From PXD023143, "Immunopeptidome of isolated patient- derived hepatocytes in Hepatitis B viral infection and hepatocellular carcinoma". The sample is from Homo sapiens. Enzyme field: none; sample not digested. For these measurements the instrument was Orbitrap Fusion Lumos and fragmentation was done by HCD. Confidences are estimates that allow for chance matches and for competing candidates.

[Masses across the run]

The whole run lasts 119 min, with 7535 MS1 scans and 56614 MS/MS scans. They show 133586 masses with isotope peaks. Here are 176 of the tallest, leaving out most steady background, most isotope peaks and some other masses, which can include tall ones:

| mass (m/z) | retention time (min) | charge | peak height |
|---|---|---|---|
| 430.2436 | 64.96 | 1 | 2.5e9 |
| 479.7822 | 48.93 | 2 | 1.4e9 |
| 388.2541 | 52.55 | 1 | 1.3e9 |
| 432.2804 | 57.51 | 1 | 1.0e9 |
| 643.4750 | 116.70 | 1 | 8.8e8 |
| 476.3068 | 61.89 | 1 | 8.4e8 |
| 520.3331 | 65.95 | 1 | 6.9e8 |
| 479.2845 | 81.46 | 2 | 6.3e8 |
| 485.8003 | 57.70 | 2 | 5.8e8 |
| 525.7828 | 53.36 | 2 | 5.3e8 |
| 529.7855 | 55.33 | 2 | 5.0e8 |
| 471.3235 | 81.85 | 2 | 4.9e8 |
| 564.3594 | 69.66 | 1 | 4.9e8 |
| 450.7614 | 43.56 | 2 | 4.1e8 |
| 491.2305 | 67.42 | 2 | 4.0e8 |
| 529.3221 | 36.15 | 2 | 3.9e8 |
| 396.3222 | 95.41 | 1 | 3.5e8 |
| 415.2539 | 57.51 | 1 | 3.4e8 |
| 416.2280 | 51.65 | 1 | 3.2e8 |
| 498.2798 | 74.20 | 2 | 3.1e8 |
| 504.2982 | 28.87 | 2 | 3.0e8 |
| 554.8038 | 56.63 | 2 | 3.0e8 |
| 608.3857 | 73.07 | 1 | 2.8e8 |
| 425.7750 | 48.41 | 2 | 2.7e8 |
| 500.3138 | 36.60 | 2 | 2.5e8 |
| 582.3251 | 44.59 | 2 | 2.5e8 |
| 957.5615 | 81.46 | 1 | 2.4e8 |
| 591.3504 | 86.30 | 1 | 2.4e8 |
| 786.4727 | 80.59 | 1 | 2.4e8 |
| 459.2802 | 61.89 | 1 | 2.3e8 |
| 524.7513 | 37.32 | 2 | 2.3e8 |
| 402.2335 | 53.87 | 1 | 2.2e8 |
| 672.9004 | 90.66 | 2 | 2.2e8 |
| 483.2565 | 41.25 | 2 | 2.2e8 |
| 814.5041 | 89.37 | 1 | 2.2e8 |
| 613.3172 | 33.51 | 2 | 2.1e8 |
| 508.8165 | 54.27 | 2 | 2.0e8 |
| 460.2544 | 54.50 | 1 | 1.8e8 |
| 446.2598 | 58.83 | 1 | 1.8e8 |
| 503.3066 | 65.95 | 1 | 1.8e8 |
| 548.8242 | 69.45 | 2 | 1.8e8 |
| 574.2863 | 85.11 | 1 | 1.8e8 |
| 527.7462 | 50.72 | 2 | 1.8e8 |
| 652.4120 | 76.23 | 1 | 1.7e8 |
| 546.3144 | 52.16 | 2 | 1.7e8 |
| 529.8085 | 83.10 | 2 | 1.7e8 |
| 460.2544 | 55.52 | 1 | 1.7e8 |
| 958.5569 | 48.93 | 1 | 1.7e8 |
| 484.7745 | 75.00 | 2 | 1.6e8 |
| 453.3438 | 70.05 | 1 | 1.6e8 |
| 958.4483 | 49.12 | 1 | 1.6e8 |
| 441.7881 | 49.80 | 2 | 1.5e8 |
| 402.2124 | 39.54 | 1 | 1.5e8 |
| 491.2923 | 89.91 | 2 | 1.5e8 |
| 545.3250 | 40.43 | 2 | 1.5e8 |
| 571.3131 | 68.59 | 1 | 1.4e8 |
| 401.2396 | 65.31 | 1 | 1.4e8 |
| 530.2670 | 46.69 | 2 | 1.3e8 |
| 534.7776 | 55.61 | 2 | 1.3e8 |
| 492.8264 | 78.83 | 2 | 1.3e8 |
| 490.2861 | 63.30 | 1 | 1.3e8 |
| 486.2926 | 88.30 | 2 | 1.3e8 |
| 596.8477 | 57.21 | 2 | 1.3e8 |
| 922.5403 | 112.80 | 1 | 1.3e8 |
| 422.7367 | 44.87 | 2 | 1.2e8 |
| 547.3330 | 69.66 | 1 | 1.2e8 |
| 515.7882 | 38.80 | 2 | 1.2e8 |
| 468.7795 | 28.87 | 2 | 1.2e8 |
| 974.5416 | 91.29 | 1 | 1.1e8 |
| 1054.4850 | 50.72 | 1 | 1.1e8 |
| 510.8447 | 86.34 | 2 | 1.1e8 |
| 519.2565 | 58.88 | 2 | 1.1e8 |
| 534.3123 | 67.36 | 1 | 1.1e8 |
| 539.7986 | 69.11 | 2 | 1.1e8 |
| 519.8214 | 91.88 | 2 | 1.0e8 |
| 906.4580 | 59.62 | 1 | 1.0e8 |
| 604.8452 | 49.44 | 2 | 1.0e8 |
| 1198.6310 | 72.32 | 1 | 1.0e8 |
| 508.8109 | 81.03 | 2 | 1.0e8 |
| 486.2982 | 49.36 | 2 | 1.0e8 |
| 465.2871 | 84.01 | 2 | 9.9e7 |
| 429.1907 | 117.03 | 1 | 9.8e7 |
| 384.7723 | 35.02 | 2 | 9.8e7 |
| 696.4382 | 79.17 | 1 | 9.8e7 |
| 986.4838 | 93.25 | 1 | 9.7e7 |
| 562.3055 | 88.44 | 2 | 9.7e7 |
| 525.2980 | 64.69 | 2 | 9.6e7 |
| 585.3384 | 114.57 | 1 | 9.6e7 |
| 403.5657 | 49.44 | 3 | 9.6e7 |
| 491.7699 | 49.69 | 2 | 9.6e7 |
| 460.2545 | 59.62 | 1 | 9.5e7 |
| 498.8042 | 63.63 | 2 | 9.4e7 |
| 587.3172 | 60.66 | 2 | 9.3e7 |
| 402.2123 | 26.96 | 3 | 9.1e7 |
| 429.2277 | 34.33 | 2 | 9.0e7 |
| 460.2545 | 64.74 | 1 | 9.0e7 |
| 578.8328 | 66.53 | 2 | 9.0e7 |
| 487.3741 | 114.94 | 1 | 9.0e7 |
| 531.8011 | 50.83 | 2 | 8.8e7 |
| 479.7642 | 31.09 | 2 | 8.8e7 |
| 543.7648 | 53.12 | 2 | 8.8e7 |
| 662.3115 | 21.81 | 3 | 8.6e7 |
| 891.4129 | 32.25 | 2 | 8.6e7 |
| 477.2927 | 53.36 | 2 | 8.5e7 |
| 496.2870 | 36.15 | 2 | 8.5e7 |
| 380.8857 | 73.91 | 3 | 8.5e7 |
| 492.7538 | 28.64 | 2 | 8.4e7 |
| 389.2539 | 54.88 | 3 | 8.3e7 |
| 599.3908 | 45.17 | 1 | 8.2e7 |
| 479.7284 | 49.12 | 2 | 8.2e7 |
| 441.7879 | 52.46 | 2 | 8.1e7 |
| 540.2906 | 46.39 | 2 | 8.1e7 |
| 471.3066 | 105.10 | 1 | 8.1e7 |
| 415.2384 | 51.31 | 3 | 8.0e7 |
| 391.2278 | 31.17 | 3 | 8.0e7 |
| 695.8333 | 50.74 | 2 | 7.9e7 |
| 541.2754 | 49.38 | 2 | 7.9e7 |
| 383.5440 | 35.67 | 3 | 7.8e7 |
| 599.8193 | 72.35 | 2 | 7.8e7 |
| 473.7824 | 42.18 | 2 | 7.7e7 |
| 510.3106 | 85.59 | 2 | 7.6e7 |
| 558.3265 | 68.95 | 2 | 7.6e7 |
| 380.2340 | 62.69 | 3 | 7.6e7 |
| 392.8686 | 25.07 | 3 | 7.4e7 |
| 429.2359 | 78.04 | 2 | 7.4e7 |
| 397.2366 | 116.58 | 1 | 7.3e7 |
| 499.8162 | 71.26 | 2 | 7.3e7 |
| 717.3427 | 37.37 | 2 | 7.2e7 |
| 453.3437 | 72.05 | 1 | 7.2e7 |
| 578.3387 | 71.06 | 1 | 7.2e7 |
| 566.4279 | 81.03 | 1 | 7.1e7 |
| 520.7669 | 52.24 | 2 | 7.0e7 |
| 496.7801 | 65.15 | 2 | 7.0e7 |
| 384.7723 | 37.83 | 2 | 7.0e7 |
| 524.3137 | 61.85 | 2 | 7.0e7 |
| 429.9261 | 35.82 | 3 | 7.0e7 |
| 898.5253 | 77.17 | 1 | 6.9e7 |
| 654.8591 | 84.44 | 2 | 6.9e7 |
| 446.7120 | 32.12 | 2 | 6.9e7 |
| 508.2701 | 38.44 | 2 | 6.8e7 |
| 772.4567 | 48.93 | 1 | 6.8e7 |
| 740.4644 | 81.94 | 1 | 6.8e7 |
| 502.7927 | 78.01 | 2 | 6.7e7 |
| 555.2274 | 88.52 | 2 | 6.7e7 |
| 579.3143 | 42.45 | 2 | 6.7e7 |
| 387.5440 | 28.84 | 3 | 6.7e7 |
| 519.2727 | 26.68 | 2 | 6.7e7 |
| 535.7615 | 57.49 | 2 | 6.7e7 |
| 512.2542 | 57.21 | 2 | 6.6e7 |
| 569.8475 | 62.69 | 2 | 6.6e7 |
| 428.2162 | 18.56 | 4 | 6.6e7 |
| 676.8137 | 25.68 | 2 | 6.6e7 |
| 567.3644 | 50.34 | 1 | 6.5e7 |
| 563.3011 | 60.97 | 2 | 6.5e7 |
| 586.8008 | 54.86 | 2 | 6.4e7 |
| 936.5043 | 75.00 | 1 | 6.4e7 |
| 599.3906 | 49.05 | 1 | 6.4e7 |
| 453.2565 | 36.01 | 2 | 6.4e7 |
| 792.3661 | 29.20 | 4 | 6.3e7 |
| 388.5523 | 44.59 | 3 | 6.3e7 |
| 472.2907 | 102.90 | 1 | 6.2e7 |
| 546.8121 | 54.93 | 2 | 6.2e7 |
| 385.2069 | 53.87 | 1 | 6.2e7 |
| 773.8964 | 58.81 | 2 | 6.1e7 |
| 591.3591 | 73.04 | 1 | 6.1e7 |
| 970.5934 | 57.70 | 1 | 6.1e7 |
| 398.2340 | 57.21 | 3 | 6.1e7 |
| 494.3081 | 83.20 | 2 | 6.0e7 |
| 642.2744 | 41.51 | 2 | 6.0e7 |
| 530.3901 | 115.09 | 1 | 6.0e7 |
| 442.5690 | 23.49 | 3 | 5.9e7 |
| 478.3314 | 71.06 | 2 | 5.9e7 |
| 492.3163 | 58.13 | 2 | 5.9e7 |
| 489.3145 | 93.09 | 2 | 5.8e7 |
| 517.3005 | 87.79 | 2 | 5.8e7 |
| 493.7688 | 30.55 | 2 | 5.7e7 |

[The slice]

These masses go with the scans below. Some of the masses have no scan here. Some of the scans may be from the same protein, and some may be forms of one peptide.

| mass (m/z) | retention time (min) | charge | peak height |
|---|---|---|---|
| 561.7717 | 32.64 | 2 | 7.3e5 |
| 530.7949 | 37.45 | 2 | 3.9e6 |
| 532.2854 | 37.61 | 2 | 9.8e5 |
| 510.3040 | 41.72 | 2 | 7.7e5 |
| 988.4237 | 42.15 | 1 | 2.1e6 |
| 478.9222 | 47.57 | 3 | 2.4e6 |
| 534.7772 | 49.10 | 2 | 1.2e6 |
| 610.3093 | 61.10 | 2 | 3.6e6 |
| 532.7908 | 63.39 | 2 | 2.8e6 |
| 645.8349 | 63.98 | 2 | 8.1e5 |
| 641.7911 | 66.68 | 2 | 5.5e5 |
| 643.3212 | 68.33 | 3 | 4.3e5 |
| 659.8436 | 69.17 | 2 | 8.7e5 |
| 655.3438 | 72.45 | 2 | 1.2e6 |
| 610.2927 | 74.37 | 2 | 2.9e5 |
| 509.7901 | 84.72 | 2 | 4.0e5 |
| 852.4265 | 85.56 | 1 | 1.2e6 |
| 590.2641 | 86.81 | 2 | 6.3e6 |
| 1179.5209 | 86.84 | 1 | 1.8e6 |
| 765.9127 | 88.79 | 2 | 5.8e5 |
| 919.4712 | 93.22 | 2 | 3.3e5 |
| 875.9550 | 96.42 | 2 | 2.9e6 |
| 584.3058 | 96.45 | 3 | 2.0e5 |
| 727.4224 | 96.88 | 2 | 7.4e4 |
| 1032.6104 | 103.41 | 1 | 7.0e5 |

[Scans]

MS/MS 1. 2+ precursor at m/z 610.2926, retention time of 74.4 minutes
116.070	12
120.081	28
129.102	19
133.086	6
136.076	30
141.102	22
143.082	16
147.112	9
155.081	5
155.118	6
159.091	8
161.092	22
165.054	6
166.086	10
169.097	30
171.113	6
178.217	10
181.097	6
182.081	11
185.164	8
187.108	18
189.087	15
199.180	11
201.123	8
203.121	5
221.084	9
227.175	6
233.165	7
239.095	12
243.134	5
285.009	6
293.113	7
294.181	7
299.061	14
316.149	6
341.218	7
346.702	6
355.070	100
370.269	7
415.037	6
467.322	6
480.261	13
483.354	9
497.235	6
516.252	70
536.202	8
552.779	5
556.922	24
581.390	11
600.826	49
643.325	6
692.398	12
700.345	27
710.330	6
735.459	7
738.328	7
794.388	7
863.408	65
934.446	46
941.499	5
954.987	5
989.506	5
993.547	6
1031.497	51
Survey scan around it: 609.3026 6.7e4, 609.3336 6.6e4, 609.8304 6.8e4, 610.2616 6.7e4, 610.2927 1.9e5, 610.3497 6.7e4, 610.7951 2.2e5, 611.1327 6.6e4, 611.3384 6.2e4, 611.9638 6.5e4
Sequences that fit:
1) STPAYGYWFK - 99%
From: Sialic acid-binding Ig-like lectin 10 (SIGLEC10, Q96LC7)
Identified fragments: 147.112 y1, 294.181 y2, 480.261 y3, 643.325 y4, 700.345 y5, 863.408 y6, 934.446 y7, 1031.497 y8, 516.252 y8++, 189.087 b2, 129.102 y1-H2O, 161.092 a2, 141.102 internal-PA-CO, 169.097 internal-PA, 738.328 internal-PAYGYW, 120.081 immonium F, 136.076 immonium Y, 159.091 immonium W

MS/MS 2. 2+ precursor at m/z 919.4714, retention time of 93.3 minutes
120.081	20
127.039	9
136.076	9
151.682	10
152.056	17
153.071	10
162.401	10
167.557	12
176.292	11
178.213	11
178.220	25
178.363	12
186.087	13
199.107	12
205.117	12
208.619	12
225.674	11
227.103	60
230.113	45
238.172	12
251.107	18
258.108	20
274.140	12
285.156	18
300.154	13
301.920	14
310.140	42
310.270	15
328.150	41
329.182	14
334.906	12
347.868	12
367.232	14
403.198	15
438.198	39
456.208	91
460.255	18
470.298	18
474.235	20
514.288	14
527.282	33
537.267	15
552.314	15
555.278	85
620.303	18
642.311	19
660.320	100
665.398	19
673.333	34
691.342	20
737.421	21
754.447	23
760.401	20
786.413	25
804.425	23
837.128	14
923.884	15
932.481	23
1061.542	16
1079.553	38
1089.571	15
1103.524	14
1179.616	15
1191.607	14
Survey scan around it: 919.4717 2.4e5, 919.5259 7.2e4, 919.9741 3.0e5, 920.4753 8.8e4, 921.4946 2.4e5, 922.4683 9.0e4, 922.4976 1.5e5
Sequences that fit:
1) TATFAQALQFVPETQVS - 99%
From: Cytochrome b-c1 complex subunit 1, mitochondrial (UQCRC1, P31930)
Identified fragments: 205.117 y2, 660.320 y6, 274.140 b3, 620.303 b6, 691.342 b7, 804.425 b8, 932.481 b9, 1079.553 b10, 642.311 y6-H2O, 403.198 b4-H2O, 474.235 b5-H2O, 673.333 b7-H2O, 786.413 b8-H2O, 1061.542 b10-H2O, 310.140 internal-PET-H2O, 328.150 internal-PET, 329.182 internal-TQV, 456.208 internal-PETQ, 460.255 internal-ALQF, 555.278 internal-PETQV, 120.081 immonium F

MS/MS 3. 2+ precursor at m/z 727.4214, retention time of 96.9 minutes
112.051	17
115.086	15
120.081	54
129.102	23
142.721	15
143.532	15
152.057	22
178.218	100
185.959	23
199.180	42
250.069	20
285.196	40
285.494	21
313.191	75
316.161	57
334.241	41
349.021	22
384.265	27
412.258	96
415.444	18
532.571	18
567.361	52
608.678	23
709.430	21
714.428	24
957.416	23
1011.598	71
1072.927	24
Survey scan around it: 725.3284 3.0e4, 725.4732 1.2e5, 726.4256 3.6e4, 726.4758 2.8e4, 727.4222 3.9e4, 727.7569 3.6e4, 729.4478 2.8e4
Sequences that fit: unidentified

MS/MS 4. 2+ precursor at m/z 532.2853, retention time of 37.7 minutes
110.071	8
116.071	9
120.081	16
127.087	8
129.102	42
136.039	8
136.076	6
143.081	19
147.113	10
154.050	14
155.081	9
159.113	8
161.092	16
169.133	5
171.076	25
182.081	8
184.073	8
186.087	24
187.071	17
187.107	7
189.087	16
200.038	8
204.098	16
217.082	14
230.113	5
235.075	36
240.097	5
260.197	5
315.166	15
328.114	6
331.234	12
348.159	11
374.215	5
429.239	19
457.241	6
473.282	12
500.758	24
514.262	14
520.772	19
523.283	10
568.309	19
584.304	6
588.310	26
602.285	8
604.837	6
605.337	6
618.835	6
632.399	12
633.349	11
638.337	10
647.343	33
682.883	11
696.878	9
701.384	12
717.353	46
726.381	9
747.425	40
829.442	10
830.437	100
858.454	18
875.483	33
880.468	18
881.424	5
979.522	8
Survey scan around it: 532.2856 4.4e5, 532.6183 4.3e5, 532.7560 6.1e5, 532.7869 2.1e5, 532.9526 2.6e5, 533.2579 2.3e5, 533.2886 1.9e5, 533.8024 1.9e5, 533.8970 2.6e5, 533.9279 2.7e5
Sequences that fit:
1) STQDTTVALK - 99%
From: CD109 antigen (CD109, Q6YHK3)
Identified fragments: 147.113 y1, 260.197 y2, 331.234 y3, 632.399 y6, 747.425 y7, 374.215 y7++, 875.483 y8, 189.087 b2, 129.102 y1-H2O, 858.454 y8-NH3, 429.239 y8-H2O++, 171.076 b2-H2O, 161.092 a2, 523.283 precursor-H2O++

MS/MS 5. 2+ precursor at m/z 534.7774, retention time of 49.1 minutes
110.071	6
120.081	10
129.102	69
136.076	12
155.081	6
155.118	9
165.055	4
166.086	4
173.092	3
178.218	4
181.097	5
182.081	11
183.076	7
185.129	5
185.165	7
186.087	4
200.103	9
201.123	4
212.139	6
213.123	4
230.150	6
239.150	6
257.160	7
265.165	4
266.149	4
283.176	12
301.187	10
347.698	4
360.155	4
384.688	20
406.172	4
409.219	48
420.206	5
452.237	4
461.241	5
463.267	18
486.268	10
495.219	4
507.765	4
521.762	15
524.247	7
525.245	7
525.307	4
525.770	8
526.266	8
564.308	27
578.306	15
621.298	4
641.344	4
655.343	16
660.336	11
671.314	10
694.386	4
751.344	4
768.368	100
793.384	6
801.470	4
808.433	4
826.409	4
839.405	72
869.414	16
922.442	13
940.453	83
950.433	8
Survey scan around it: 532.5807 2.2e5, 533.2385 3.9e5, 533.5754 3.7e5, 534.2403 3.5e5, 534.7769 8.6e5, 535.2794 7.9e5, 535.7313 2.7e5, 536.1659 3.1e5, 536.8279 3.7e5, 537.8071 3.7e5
Sequences that fit:
1) KTAPFDSRF - 99%
From: Cytochrome c oxidase subunit 6B1 (COX6B1, P14854)
Identified fragments: 166.086 y1, 409.219 y3, 524.247 y4, 671.314 y5, 768.368 y6, 384.688 y6++, 839.405 y7, 420.206 y7++, 940.453 y8, 230.150 b2, 301.187 b3, 660.336 b6, 452.237 b8++, 751.344 y6-NH3, 922.442 y8-H2O, 212.139 b2-H2O, 213.123 b2-NH3, 283.176 b3-H2O, 525.770 precursor-H2O++, 526.266 precursor-NH3++, 155.081 internal-TA-H2O, 173.092 internal-TA, 360.155 internal-PFD, 120.081 immonium F

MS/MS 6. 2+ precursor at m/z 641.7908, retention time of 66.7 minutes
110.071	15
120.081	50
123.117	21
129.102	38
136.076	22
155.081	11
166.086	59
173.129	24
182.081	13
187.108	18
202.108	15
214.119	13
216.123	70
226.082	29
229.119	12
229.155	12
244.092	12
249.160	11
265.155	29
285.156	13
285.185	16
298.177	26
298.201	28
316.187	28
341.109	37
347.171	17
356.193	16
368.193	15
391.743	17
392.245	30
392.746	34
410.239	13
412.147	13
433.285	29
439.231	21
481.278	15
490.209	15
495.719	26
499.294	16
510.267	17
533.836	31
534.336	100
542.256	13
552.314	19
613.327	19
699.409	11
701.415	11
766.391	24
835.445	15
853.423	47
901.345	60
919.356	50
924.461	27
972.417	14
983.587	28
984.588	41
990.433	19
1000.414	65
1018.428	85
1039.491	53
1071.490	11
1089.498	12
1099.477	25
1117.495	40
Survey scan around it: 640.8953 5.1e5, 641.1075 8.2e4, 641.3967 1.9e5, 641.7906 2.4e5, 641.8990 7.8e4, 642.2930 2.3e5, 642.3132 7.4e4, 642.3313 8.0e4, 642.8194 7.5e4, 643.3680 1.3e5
Sequences that fit:
1) ENDASMRDVVF - 99%
From: Cytochrome b-c1 complex subunit 1, mitochondrial (UQCRC1, P31930)
Identified fragments: 166.086 y1, 265.155 y2, 766.391 y6, 853.423 y7, 924.461 y8, 1039.491 y9, 244.092 b2, 919.356 b8, 1018.428 b9, 1117.495 b10, 226.082 b2-H2O, 341.109 b3-H2O, 412.147 b4-H2O, 901.345 b8-H2O, 1000.414 b9-H2O, 1099.477 b10-H2O, 990.433 a9, 1089.498 a10, 490.209 internal-SMRD, 120.081 immonium F

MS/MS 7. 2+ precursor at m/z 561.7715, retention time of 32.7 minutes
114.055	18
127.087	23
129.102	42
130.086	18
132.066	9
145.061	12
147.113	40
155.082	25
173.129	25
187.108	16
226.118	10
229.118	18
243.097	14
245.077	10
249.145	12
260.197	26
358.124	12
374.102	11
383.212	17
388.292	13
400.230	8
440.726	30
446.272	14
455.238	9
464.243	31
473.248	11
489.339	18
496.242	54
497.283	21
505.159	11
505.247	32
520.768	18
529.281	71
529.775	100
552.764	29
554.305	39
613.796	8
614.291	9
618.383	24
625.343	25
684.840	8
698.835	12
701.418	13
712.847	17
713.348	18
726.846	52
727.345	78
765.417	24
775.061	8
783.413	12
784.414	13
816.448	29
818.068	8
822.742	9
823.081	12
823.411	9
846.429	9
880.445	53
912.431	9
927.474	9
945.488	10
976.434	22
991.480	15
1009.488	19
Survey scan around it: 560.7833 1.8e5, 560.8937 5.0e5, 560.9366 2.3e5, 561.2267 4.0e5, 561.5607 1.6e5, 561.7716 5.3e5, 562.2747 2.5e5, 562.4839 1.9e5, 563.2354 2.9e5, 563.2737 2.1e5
Sequences that fit:
1) [Acetyl]-AEDM[Oxidation]ETKIK - 99%
From: Cytochrome c oxidase subunit 6B1 (COX6B1, P14854)
Identified fragments: 147.113 y1, 260.197 y2, 388.292 y3, 489.339 y4, 618.383 y5, 765.417 y6, 383.212 y6++, 880.445 y7, 440.726 y7++, 1009.488 y8, 505.247 y8++, 114.055 b1, 243.097 b2, 358.124 b3, 505.159 b4, 976.434 b8, 129.102 y1-H2O, 130.086 y1-NH3, 701.418 y6-CH4SO, 816.448 y7-CH4SO, 945.488 y8-CH4SO, 991.480 y8-H2O, 473.248 y8-CH4SO++, 496.242 y8-H2O++, 912.431 b8-CH4SO, 529.775 precursor-CH4SO++, 552.764 precursor-H2O++

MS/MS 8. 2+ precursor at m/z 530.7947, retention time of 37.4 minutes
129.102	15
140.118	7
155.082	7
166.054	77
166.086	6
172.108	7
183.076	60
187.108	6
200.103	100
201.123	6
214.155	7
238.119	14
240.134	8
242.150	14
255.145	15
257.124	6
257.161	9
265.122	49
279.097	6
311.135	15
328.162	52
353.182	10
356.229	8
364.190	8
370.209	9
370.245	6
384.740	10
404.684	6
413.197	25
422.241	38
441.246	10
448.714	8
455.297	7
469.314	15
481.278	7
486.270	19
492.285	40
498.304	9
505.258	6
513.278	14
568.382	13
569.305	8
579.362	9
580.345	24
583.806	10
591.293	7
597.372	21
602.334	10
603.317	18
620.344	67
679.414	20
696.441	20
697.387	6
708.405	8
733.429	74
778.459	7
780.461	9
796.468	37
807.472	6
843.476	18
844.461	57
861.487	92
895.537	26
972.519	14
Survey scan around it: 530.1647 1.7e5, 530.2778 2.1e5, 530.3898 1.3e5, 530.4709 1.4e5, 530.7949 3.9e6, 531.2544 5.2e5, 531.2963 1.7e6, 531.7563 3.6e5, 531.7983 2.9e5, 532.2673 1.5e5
Sequences that fit:
1) AQQIQKVVM[Oxidation] - 99%
From: Eukaryotic initiation factor 4A-I (EIF4A1, P60842)
Identified fragments: 166.054 y1, 265.122 y2, 364.190 y3, 492.285 y4, 620.344 y5, 733.429 y6, 861.487 y7, 200.103 b2, 328.162 b3, 441.246 b4, 569.305 b5, 796.468 b7, 895.537 b8, 201.123 y2-CH4SO, 603.317 y5-NH3, 844.461 y7-NH3, 972.519 y8-NH3, 183.076 b2-NH3, 311.135 b3-NH3, 778.459 b7-H2O, 172.108 a2, 214.155 internal-QI-CO, 242.150 internal-QI, 257.124 internal-QQ, 257.161 internal-QK, 356.229 internal-QKV, 370.209 internal-QQI, 370.245 internal-IQK, 455.297 internal-QKVV, 469.314 internal-IQKV, 498.304 internal-QIQK

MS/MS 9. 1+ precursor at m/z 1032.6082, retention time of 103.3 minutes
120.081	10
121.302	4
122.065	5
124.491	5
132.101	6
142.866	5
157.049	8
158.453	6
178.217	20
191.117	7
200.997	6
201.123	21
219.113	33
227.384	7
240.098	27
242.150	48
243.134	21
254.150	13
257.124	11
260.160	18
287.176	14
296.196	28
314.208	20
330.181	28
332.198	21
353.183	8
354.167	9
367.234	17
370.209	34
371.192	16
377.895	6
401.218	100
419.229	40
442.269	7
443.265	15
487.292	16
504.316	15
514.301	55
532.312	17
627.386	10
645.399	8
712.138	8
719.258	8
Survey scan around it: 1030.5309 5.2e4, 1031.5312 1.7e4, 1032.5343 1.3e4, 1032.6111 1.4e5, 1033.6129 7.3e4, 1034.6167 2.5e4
Sequences that fit:
1) FAISILQQI - 75%
2) FAISILQQL - 25%
From: Eukaryotic initiation factor 4A-I (EIF4A1, P60842) (or a close relative)
Identified fragments, taking the likeliest candidate: 132.101 y1, 260.160 y2, 219.113 b2, 332.198 b3, 419.229 b4, 532.312 b5, 645.399 b6, 242.150 y2-H2O, 370.209 y3-H2O, 401.218 b4-H2O, 514.301 b5-H2O, 627.386 b6-H2O, 191.117 a2, 504.316 a5, 201.123 internal-IS, 257.124 internal-QQ, 296.196 internal-ISI-H2O, 314.208 internal-ISI, 442.269 internal-SILQ, 120.081 immonium F

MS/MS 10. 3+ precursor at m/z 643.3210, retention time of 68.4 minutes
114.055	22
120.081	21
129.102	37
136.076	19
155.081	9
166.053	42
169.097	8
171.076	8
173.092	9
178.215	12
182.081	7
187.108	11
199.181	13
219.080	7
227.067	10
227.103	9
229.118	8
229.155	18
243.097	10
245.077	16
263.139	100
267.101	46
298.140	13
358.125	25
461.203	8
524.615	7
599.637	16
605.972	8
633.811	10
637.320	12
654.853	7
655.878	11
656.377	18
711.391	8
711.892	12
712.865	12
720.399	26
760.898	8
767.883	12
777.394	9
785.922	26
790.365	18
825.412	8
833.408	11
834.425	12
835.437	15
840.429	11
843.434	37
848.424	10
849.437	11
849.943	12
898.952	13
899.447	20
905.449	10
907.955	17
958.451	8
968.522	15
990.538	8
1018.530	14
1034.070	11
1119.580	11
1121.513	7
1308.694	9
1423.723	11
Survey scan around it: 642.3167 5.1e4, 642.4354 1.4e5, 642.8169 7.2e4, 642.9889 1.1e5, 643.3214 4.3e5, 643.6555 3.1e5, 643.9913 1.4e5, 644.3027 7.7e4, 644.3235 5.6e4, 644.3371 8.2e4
Against scan 7, the neutral mass is about 805.41 Da heavier. The peaks in common include that scan's b1, b2 and b3. Shifted by that mass, divided by the ion's charge: that scan's y6++ to 785.922 (y13++ here), y7++ to 843.434 (y14++ here), y8++ to 907.955 (y15++ here).
Sequences that fit:
1) [Acetyl]-AEDMETKIKNYKTAPF - 99%
From: Cytochrome c oxidase subunit 6B1 (COX6B1, P14854)
Identified fragments: 263.139 y2, 840.429 y7, 968.522 y8, 655.878 y11++, 720.399 y12++, 785.922 y13++, 843.434 y14++, 907.955 y15++, 114.055 b1, 243.097 b2, 358.125 b3, 833.408 b14++, 711.391 y12-H2O++, 711.892 y12-NH3++, 834.425 y14-H2O++, 898.952 y15-H2O++, 899.447 y15-NH3++, 637.320 precursor-H2O+++, 155.081 internal-TA-H2O, 169.097 internal-AP, 173.092 internal-TA, 227.067 internal-ED-H2O, 245.077 internal-ED, 120.081 immonium F, 136.076 immonium Y, 656.377 y11++ iso1

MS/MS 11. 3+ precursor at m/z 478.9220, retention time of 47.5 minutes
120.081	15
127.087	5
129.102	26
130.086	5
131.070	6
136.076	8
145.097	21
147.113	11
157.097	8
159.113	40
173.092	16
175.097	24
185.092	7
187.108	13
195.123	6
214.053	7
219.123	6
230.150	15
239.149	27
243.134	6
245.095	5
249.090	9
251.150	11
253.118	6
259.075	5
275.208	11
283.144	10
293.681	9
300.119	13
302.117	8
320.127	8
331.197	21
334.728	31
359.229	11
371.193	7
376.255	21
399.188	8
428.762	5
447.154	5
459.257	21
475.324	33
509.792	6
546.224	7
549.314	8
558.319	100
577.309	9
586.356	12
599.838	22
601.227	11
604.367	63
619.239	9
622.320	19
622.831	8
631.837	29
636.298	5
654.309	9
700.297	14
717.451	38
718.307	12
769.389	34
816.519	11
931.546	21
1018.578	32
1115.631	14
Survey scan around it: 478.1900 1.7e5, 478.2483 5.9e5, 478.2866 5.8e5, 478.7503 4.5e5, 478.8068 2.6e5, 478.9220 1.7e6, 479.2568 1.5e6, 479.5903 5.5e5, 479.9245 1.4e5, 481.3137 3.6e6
Sequences that fit:
1) ATM[Oxidation]PSDVLEVTKK - 99%
From: Eukaryotic initiation factor 4A-I (EIF4A1, P60842)
Identified fragments: 147.113 y1, 275.208 y2, 376.255 y3, 475.324 y4, 604.367 y5, 717.451 y6, 359.229 y6++, 816.519 y7, 931.546 y8, 1018.578 y9, 509.792 y9++, 1115.631 y10, 558.319 y10++, 631.837 y11++, 173.092 b2, 320.127 b3, 619.239 b6, 718.307 b7, 129.102 y1-H2O, 130.086 y1-NH3, 586.356 y5-H2O, 293.681 y5-H2O++, 549.314 y10-H2O++, 599.838 y11-CH4SO++, 622.831 y11-H2O++, 302.117 b3-H2O, 601.227 b6-H2O, 654.309 b7-CH4SO, 700.297 b7-H2O, 145.097 a2, 157.097 internal-PS-CO, 185.092 internal-PS, 230.150 internal-TK, 243.134 internal-LE, 245.095 internal-M[Oxidation]P, 249.090 internal-TM[Oxidation], 300.119 internal-PSD, 399.188 internal-PSDV, 447.154 internal-M[Oxidation]PSD
Apparently also in the isolation window: SVFYGAPSK (2+), giving 187.108 b2, 331.197 y3, 459.257 y5, 622.320 y6, 769.389 y7

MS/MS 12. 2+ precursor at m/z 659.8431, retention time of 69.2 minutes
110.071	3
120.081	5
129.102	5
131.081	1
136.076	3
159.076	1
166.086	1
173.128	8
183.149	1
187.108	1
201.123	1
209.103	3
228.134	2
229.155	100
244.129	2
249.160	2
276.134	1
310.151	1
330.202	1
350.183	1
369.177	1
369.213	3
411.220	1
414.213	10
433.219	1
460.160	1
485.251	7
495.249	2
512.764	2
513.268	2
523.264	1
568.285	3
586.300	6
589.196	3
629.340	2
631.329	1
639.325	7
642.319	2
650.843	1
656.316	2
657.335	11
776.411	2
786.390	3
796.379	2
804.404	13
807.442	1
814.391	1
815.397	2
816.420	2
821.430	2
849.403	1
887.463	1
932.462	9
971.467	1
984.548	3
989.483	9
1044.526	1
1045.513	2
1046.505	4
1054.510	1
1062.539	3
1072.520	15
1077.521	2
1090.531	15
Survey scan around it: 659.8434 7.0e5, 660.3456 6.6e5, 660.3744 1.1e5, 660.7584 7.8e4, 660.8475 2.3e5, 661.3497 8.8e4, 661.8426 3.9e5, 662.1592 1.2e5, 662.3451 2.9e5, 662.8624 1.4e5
Sequences that fit:
1) YLHATAFQGTPL - 99%
From: Cytochrome b-c1 complex subunit 1, mitochondrial (UQCRC1, P31930)
Identified fragments: 229.155 y2, 330.202 y3, 414.213 b3, 485.251 b4, 586.300 b5, 657.335 b6, 804.404 b7, 932.462 b8, 989.483 b9, 495.249 b9++, 1090.531 b10, 369.213 y4-H2O, 816.420 y8-H2O, 887.463 y9-H2O, 512.764 y10-H2O++, 568.285 b5-H2O, 639.325 b6-H2O, 786.390 b7-H2O, 971.467 b9-H2O, 1072.520 b10-H2O, 249.160 a2, 629.340 a6, 776.411 a7, 1062.539 a10, 650.843 precursor-H2O++, 131.081 internal-GT-CO, 159.076 internal-GT, 209.103 internal-HA, 244.129 internal-ATA, 276.134 internal-FQ, 310.151 internal-HAT, 110.071 immonium H, 120.081 immonium F, 136.076 immonium Y

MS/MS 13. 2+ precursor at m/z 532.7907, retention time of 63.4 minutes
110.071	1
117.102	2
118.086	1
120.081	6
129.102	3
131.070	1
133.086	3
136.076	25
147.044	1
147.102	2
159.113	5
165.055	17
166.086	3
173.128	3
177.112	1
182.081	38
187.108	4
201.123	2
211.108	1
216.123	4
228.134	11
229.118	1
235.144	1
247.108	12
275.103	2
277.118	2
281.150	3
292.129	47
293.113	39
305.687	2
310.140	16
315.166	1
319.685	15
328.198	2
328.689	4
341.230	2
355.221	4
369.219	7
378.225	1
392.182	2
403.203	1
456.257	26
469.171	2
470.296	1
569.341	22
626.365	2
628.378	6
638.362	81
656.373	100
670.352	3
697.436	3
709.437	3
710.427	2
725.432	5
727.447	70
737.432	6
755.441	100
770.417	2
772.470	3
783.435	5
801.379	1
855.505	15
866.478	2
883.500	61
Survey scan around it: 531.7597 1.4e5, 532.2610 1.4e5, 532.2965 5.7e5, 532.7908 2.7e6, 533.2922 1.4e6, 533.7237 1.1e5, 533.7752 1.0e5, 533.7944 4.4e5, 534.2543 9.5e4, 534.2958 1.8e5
Sequences that fit:
1) RALDLSVQY - 99%
From: Sialic acid-binding Ig-like lectin 10 (SIGLEC10, Q96LC7) (or a close relative)
Identified fragments: 182.081 y1, 310.140 y2, 341.230 b3, 456.257 b4, 569.341 b5, 656.373 b6, 328.689 b6++, 755.441 b7, 378.225 b7++, 883.500 b8, 292.129 y2-H2O, 293.113 y2-NH3, 392.182 y3-NH3, 638.362 b6-H2O, 319.685 b6-H2O++, 737.432 b7-H2O, 369.219 b7-H2O++, 866.478 b8-NH3, 628.378 a6, 727.447 a7, 855.505 a8, 159.113 internal-SV-CO, 173.128 internal-LS-CO, 187.108 internal-SV, 201.123 internal-LS, 228.134 internal-VQ, 229.118 internal-LD, 315.166 internal-SVQ, 136.076 immonium Y

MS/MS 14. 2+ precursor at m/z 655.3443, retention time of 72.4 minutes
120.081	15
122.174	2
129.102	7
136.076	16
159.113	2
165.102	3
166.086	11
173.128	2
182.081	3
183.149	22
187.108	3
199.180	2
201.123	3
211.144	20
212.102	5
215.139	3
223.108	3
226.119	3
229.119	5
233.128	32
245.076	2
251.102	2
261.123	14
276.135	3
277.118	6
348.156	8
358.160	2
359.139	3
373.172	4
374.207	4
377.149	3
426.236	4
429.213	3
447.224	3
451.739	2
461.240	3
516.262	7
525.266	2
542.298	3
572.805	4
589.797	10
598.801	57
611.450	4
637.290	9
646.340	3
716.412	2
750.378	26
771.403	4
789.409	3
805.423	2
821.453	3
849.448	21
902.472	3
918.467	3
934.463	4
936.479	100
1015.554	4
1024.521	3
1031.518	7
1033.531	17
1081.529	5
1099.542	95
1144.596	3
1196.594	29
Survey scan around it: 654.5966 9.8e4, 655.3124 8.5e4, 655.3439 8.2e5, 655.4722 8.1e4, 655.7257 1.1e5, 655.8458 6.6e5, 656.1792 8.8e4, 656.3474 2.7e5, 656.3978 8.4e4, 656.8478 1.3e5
Sequences that fit:
1) LPYSVIRGEEF - 99%
From: CD109 antigen (CD109, Q6YHK3)
Identified fragments: 166.086 y1, 637.290 y5, 750.378 y6, 849.448 y7, 936.479 y8, 1099.542 y9, 1196.594 y10, 598.801 y10++, 211.144 b2, 374.207 b3, 461.240 b4, 1015.554 b9, 1144.596 b10, 572.805 b10++, 277.118 y2-H2O, 918.467 y8-H2O, 1081.529 y9-H2O, 589.797 y10-H2O++, 542.298 b5-H2O, 183.149 a2, 646.340 precursor-H2O++, 159.113 internal-SV-CO, 187.108 internal-SV, 223.108 internal-YS-CO, 233.128 internal-PY-CO, 251.102 internal-YS, 261.123 internal-PY, 348.156 internal-PYS, 447.224 internal-PYSV, 716.412 internal-PYSVIR, 120.081 immonium F, 136.076 immonium Y

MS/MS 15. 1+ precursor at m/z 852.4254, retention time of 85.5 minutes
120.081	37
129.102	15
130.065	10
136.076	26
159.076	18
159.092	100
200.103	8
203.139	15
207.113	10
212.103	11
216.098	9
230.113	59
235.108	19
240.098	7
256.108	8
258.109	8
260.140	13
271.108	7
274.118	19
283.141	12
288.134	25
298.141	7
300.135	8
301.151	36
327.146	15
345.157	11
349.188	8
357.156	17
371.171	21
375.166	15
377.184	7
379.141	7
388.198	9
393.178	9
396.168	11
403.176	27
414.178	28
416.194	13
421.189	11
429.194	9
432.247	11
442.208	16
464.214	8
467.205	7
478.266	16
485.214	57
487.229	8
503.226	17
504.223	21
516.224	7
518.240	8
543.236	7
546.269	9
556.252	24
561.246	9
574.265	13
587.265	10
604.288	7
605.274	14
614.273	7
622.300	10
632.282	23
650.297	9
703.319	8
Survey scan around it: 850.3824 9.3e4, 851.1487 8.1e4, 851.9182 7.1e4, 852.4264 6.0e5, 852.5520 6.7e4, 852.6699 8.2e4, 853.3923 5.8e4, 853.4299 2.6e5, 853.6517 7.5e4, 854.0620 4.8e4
Sequences that fit:
1) FSWTGAAL - 75%
2) TGAAWYLA - 5%
From: Sialic acid-binding Ig-like lectin 10 (SIGLEC10, Q96LC7) (or a close relative), if the peptide is right
Identified fragments, taking the likeliest candidate: 203.139 y2, 432.247 y5, 235.108 b2, 421.189 b3, 650.297 b6, 504.223 b4-H2O, 561.246 b5-H2O, 632.282 b6-H2O, 703.319 b7-H2O, 207.113 a2, 622.300 a6, 200.103 internal-GAA, 212.103 internal-TGA-H2O, 230.113 internal-TGA, 301.151 internal-TGAA, 327.146 internal-WTG-H2O, 345.157 internal-WTG, 357.156 internal-SWT-H2O, 375.166 internal-SWT, 416.194 internal-WTGA, 120.081 immonium F, 159.092 immonium W

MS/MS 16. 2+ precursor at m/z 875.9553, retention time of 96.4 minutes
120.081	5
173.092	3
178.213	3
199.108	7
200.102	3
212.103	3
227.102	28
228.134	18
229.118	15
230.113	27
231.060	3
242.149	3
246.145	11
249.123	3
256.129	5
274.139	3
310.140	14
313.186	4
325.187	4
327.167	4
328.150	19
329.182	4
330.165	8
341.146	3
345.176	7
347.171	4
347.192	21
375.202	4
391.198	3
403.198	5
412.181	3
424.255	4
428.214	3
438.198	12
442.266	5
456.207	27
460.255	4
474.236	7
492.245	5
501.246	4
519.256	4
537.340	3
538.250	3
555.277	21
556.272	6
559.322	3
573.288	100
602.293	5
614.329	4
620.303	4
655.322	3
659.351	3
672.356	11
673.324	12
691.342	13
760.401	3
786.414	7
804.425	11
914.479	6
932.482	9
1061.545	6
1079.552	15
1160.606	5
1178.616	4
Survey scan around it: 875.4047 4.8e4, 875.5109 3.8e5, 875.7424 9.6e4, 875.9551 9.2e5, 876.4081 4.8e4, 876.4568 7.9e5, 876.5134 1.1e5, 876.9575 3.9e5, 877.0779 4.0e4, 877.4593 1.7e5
Against scan 2, this peptide measures about 87.03 Da lighter. Recurring here: scan 2's b3, b6, b7, b8, b9 and b10. Moved by the same mass: scan 2's y6 to 573.288 (y5 here).
Sequences that fit:
1) TATFAQALQFVPETQV - 99%
From: Cytochrome b-c1 complex subunit 1, mitochondrial (UQCRC1, P31930)
Identified fragments: 246.145 y2, 347.192 y3, 573.288 y5, 672.356 y6, 173.092 b2, 274.139 b3, 492.245 b5, 620.303 b6, 691.342 b7, 804.425 b8, 932.482 b9, 1079.552 b10, 1178.616 b11, 228.134 y2-H2O, 229.118 y2-NH3, 329.182 y3-H2O, 330.165 y3-NH3, 555.277 y5-H2O, 256.129 b3-H2O, 403.198 b4-H2O, 474.236 b5-H2O, 602.293 b6-H2O, 673.324 b7-H2O, 786.414 b8-H2O, 914.479 b9-H2O, 1061.545 b10-H2O, 1160.606 b11-H2O, 199.108 internal-PE-CO, 200.102 internal-AQ, 212.103 internal-TQ-H2O, 227.102 internal-PE, 230.113 internal-TQ, 242.149 internal-LQ, 249.123 internal-TF, 310.140 internal-PET-H2O, 313.186 internal-QAL, 328.150 internal-PET, 347.171 internal-FAQ, 375.202 internal-QFV, 391.198 internal-ATFA, 456.207 internal-PETQ, 460.255 internal-ALQF, 120.081 immonium F

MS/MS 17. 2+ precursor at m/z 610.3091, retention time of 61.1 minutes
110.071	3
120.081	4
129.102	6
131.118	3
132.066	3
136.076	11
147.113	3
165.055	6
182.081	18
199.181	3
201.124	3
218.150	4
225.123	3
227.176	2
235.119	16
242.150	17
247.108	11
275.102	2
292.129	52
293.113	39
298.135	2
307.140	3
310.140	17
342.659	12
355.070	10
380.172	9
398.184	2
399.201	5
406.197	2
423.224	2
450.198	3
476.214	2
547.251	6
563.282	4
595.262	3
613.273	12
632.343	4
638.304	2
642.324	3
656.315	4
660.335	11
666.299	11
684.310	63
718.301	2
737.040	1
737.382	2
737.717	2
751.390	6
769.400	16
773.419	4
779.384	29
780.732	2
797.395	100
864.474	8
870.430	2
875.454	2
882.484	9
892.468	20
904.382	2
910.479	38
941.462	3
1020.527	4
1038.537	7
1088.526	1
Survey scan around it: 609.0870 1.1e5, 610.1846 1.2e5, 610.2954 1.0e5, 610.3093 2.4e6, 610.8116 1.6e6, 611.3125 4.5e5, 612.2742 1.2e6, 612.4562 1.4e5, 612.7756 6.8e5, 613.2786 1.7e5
Sequences that fit:
1) HPYSQALIQY - 99%
From: Transcription elongation factor SPT6 (SUPT6H, Q7KZ85)
Identified fragments: 182.081 y1, 310.140 y2, 423.224 y3, 235.119 b2, 398.184 b3, 613.273 b5, 307.140 b5++, 684.310 b6, 342.659 b6++, 797.395 b7, 399.201 b7++, 910.479 b8, 1038.537 b9, 292.129 y2-H2O, 293.113 y2-NH3, 406.197 y3-NH3, 380.172 b3-H2O, 595.262 b5-H2O, 298.135 b5-H2O++, 666.299 b6-H2O, 779.384 b7-H2O, 892.468 b8-H2O, 1020.527 b9-H2O, 656.315 a6, 769.400 a7, 882.484 a8, 199.181 internal-LI-CO, 227.176 internal-LI, 242.150 internal-IQ, 450.198 internal-YSQA, 476.214 internal-PYSQ, 547.251 internal-PYSQA, 660.335 internal-PYSQAL, 110.071 immonium H, 136.076 immonium Y

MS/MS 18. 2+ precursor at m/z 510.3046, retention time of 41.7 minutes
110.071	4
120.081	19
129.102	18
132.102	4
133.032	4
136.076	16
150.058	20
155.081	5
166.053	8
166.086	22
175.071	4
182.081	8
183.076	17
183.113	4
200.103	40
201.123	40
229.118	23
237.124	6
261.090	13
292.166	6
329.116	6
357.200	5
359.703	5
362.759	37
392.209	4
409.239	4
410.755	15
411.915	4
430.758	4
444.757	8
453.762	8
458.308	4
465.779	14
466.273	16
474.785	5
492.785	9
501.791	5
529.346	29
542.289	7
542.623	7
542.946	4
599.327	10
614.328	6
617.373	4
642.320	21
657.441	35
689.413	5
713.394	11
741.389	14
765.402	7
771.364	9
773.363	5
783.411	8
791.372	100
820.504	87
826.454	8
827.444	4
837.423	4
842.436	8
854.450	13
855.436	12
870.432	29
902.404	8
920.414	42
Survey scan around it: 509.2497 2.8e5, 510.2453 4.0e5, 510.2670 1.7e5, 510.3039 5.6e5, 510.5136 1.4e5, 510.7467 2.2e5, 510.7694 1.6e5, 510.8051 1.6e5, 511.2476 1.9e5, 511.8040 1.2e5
Sequences that fit:
1) AQYKARVAL - 99%
From: Ataxin-2 (ATXN2, Q99700)
Identified fragments: 132.102 y1, 458.308 y4, 529.346 y5, 657.441 y6, 820.504 y7, 410.755 y7++, 474.785 y8++, 200.103 b2, 359.703 b6++, 409.239 b7++, 444.757 b8++, 466.273 y8-NH3++, 183.076 b2-NH3, 501.791 precursor-NH3++, 136.076 immonium Y
Apparently also in the isolation window: VEGAREVEM (2+), giving 150.058 y1, 229.118 b2, 642.320 b6, 741.389 b7, 791.372 y7, 870.432 b8, 920.414 y8

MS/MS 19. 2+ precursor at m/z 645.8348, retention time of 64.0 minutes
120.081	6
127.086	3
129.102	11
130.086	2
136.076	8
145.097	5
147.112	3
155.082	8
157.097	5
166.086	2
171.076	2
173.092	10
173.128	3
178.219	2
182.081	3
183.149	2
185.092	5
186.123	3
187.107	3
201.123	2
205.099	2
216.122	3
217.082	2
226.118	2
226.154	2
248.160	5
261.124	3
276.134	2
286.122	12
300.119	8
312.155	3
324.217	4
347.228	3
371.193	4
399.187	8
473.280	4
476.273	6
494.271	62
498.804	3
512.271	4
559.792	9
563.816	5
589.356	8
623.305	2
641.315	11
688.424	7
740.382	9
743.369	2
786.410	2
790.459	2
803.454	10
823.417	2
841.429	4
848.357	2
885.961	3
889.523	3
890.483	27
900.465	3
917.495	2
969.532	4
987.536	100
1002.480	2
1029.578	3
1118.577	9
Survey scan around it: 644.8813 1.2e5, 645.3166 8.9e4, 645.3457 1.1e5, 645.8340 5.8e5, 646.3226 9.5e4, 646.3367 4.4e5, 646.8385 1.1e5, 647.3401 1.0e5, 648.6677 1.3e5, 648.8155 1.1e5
Compared with scan 11, this peptide measures about 144.09 Da lighter. The peaks in common include scan 11's b2 and y1. Moved by the same mass, divided by the ion's charge: scan 11's y11++ to 559.792 (y10++ here).
Sequences that fit:
1) ATMPSDVLEVTK - 99%
From: Eukaryotic initiation factor 4A-I (EIF4A1, P60842)
Identified fragments: 147.112 y1, 248.160 y2, 347.228 y3, 476.273 y4, 589.356 y5, 688.424 y6, 803.454 y7, 890.483 y8, 987.536 y9, 494.271 y9++, 1118.577 y10, 559.792 y10++, 173.092 b2, 129.102 y1-H2O, 130.086 y1-NH3, 969.532 y9-H2O, 155.082 b2-H2O, 286.122 b3-H2O, 145.097 a2, 157.097 internal-PS-CO, 173.128 internal-VT-CO, 185.092 internal-PS, 201.123 internal-VT, 300.119 internal-PSD, 399.187 internal-PSDV, 512.271 internal-PSDVL, 641.315 internal-PSDVLE

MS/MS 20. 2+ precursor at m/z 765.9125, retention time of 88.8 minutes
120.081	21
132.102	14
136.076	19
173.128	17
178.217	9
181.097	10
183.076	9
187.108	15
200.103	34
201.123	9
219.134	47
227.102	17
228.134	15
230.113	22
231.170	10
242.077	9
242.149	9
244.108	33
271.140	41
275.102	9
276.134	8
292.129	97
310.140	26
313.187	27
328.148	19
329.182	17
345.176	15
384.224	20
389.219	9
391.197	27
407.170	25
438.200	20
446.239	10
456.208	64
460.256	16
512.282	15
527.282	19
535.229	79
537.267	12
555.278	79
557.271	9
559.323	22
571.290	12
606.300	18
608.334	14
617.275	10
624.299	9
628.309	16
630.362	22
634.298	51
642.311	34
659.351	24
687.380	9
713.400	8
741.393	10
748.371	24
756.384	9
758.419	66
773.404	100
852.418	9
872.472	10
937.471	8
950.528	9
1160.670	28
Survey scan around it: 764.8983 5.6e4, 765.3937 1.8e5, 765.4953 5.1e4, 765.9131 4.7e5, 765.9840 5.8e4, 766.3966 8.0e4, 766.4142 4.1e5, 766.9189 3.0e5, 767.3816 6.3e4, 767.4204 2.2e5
Sequences that fit:
1) AQALQFVPETQVSL - 99%
From: Cytochrome b-c1 complex subunit 1, mitochondrial (UQCRC1, P31930)
Identified fragments: 132.102 y1, 219.134 y2, 773.404 y7, 872.472 y8, 200.103 b2, 271.140 b3, 384.224 b4, 512.282 b5, 659.351 b6, 758.419 b7, 201.123 y2-H2O, 756.384 y7-NH3, 183.076 b2-NH3, 741.393 b7-NH3, 310.140 internal-PET-H2O, 313.187 internal-QAL, 328.148 internal-PET, 329.182 internal-TQV, 389.219 internal-LQF, 456.208 internal-PETQ, 460.256 internal-ALQF, 555.278 internal-PETQV, 642.311 internal-PETQVS, 120.081 immonium F

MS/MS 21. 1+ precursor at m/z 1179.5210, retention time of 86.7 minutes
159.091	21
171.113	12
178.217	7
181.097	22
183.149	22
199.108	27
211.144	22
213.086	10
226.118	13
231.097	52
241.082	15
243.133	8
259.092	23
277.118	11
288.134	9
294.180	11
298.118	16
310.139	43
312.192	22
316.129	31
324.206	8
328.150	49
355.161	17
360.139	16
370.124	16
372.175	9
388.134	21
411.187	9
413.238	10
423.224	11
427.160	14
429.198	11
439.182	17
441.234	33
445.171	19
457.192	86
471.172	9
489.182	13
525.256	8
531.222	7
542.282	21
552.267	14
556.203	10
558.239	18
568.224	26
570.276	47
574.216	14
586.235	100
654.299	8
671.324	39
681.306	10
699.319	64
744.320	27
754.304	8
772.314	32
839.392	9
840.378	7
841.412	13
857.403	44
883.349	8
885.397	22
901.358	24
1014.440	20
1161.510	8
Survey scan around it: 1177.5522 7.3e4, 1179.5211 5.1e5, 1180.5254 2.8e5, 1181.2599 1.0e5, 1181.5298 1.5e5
Sequences that fit:
1) LPTEEEWEF - 99%
From: Inactive C-alpha-formylglycine-generating enzyme 2 (SUMF2, Q8NBJ7)
Identified fragments: 211.144 b2, 312.192 b3, 441.234 b4, 570.276 b5, 699.319 b6, 885.397 b7, 1014.440 b8, 277.118 y2-H2O, 423.224 b4-H2O, 552.267 b5-H2O, 681.306 b6-H2O, 183.149 a2, 413.238 a4, 542.282 a5, 671.324 a6, 857.403 a7, 1161.510 precursor-H2O, 310.139 internal-PTE-H2O, 328.150 internal-PTE, 360.139 internal-TEE, 370.124 internal-EEE-H2O, 388.134 internal-EEE, 427.160 internal-EEW-H2O, 445.171 internal-EEW, 457.192 internal-PTEE, 489.182 internal-TEEE, 574.216 internal-EEEW, 586.235 internal-PTEEE, 772.314 internal-PTEEEW, 159.091 immonium W

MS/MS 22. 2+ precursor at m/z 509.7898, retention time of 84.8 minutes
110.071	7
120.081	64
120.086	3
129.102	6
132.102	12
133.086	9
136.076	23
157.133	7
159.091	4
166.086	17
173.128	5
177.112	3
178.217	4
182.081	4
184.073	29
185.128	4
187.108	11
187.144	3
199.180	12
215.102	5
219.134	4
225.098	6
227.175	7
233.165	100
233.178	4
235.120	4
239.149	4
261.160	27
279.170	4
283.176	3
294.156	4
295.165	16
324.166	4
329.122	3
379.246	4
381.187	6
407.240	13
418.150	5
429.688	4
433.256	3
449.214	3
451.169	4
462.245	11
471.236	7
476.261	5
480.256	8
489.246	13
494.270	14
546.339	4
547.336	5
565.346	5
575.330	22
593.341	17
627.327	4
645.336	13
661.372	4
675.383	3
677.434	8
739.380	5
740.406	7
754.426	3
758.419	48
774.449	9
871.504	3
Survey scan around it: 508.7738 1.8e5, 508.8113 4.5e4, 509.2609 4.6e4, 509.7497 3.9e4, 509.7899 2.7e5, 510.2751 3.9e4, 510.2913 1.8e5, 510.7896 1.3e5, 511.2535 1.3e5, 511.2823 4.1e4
Sequences that fit:
1) FIIGVHSVF - 99%
From: Myotubularin-related protein 13 (SBF2, Q86WG5)
Identified fragments: 166.086 y1, 489.246 y4, 645.336 y6, 758.419 y7, 871.504 y8, 261.160 b2, 754.426 b7, 471.236 y4-H2O, 627.327 y6-H2O, 740.406 y7-H2O, 233.165 a2, 187.108 internal-SV, 199.180 internal-II-CO, 225.098 internal-HS, 227.175 internal-II, 294.156 internal-GVH, 324.166 internal-VHS, 381.187 internal-GVHS, 407.240 internal-IGVH, 110.071 immonium H, 120.081 immonium F

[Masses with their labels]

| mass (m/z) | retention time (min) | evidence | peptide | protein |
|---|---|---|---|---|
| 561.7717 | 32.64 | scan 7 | [Acetyl]-AEDM[Oxidation]ETKIK | COX6B1 |
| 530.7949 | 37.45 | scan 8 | AQQIQKVVM[Oxidation] | EIF4A1 |
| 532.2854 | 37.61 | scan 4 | STQDTTVALK | CD109 |
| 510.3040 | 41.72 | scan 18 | AQYKARVAL | ATXN2 |
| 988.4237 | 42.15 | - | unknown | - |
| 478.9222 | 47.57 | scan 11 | ATM[Oxidation]PSDVLEVTKK | EIF4A1 |
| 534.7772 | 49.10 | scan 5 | KTAPFDSRF | COX6B1 |
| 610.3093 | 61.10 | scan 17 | HPYSQALIQY | SUPT6H |
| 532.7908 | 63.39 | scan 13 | RALDLSVQY | SIGLEC10 (or a close relative) |
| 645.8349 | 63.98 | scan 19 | ATMPSDVLEVTK | EIF4A1 |
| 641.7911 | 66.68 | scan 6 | ENDASMRDVVF | UQCRC1 |
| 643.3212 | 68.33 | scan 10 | [Acetyl]-AEDMETKIKNYKTAPF | COX6B1 |
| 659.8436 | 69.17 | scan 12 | YLHATAFQGTPL | UQCRC1 |
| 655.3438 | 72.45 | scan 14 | LPYSVIRGEEF | CD109 |
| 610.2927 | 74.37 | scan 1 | STPAYGYWFK | SIGLEC10 |
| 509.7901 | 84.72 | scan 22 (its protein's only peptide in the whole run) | FIIGVHSVF | SBF2 (rests on one peptide) |
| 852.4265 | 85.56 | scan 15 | FSWTGAAL (uncertain) | SIGLEC10 (or a close relative), if the peptide is right |
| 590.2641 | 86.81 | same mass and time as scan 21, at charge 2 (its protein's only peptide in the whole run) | LPTEEEWEF | SUMF2 (rests on one peptide) |
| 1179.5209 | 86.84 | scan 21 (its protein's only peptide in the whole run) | LPTEEEWEF | SUMF2 (rests on one peptide) |
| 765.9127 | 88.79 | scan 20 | AQALQFVPETQVSL | UQCRC1 |
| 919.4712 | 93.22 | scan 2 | TATFAQALQFVPETQVS | UQCRC1 |
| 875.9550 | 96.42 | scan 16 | TATFAQALQFVPETQV | UQCRC1 |
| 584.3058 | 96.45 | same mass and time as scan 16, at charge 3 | TATFAQALQFVPETQV | UQCRC1 |
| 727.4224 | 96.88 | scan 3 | unknown | - |
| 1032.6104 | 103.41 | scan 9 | FAISILQQI (I or L uncertain) | EIF4A1 (or a close relative) |

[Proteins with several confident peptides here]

- Scans 1 and 13: 2 peptides of Sialic acid-binding Ig-like lectin 10 (SIGLEC10, Q96LC7). These scans cover residues 53-62 and 334-342 of its 697 residues. 1 of the peptides could also come from a close relative. Scan 15 may belong here too.
- Scans 2, 6, 12, 16 and 20: 5 peptides of Cytochrome b-c1 complex subunit 1, mitochondrial (UQCRC1, P31930). These scans cover residues 35-52, 174-184 and 186-197 of its 480 residues.
- Scans 4 and 14: 2 peptides of CD109 antigen (CD109, Q6YHK3). These scans cover residues 754-764 and 1180-1189 of its 1445 residues.
- Scans 5, 7 and 10: 3 peptides of Cytochrome c oxidase subunit 6B1 (COX6B1, P14854). These scans cover residues 2-21 of its 86 residues.
- Scans 8, 9, 11 and 19: 4 peptides of Eukaryotic initiation factor 4A-I (EIF4A1, P60842). These scans cover residues 86-94, 113-121 and 214-226 of its 406 residues. 1 of the peptides could also come from a close relative.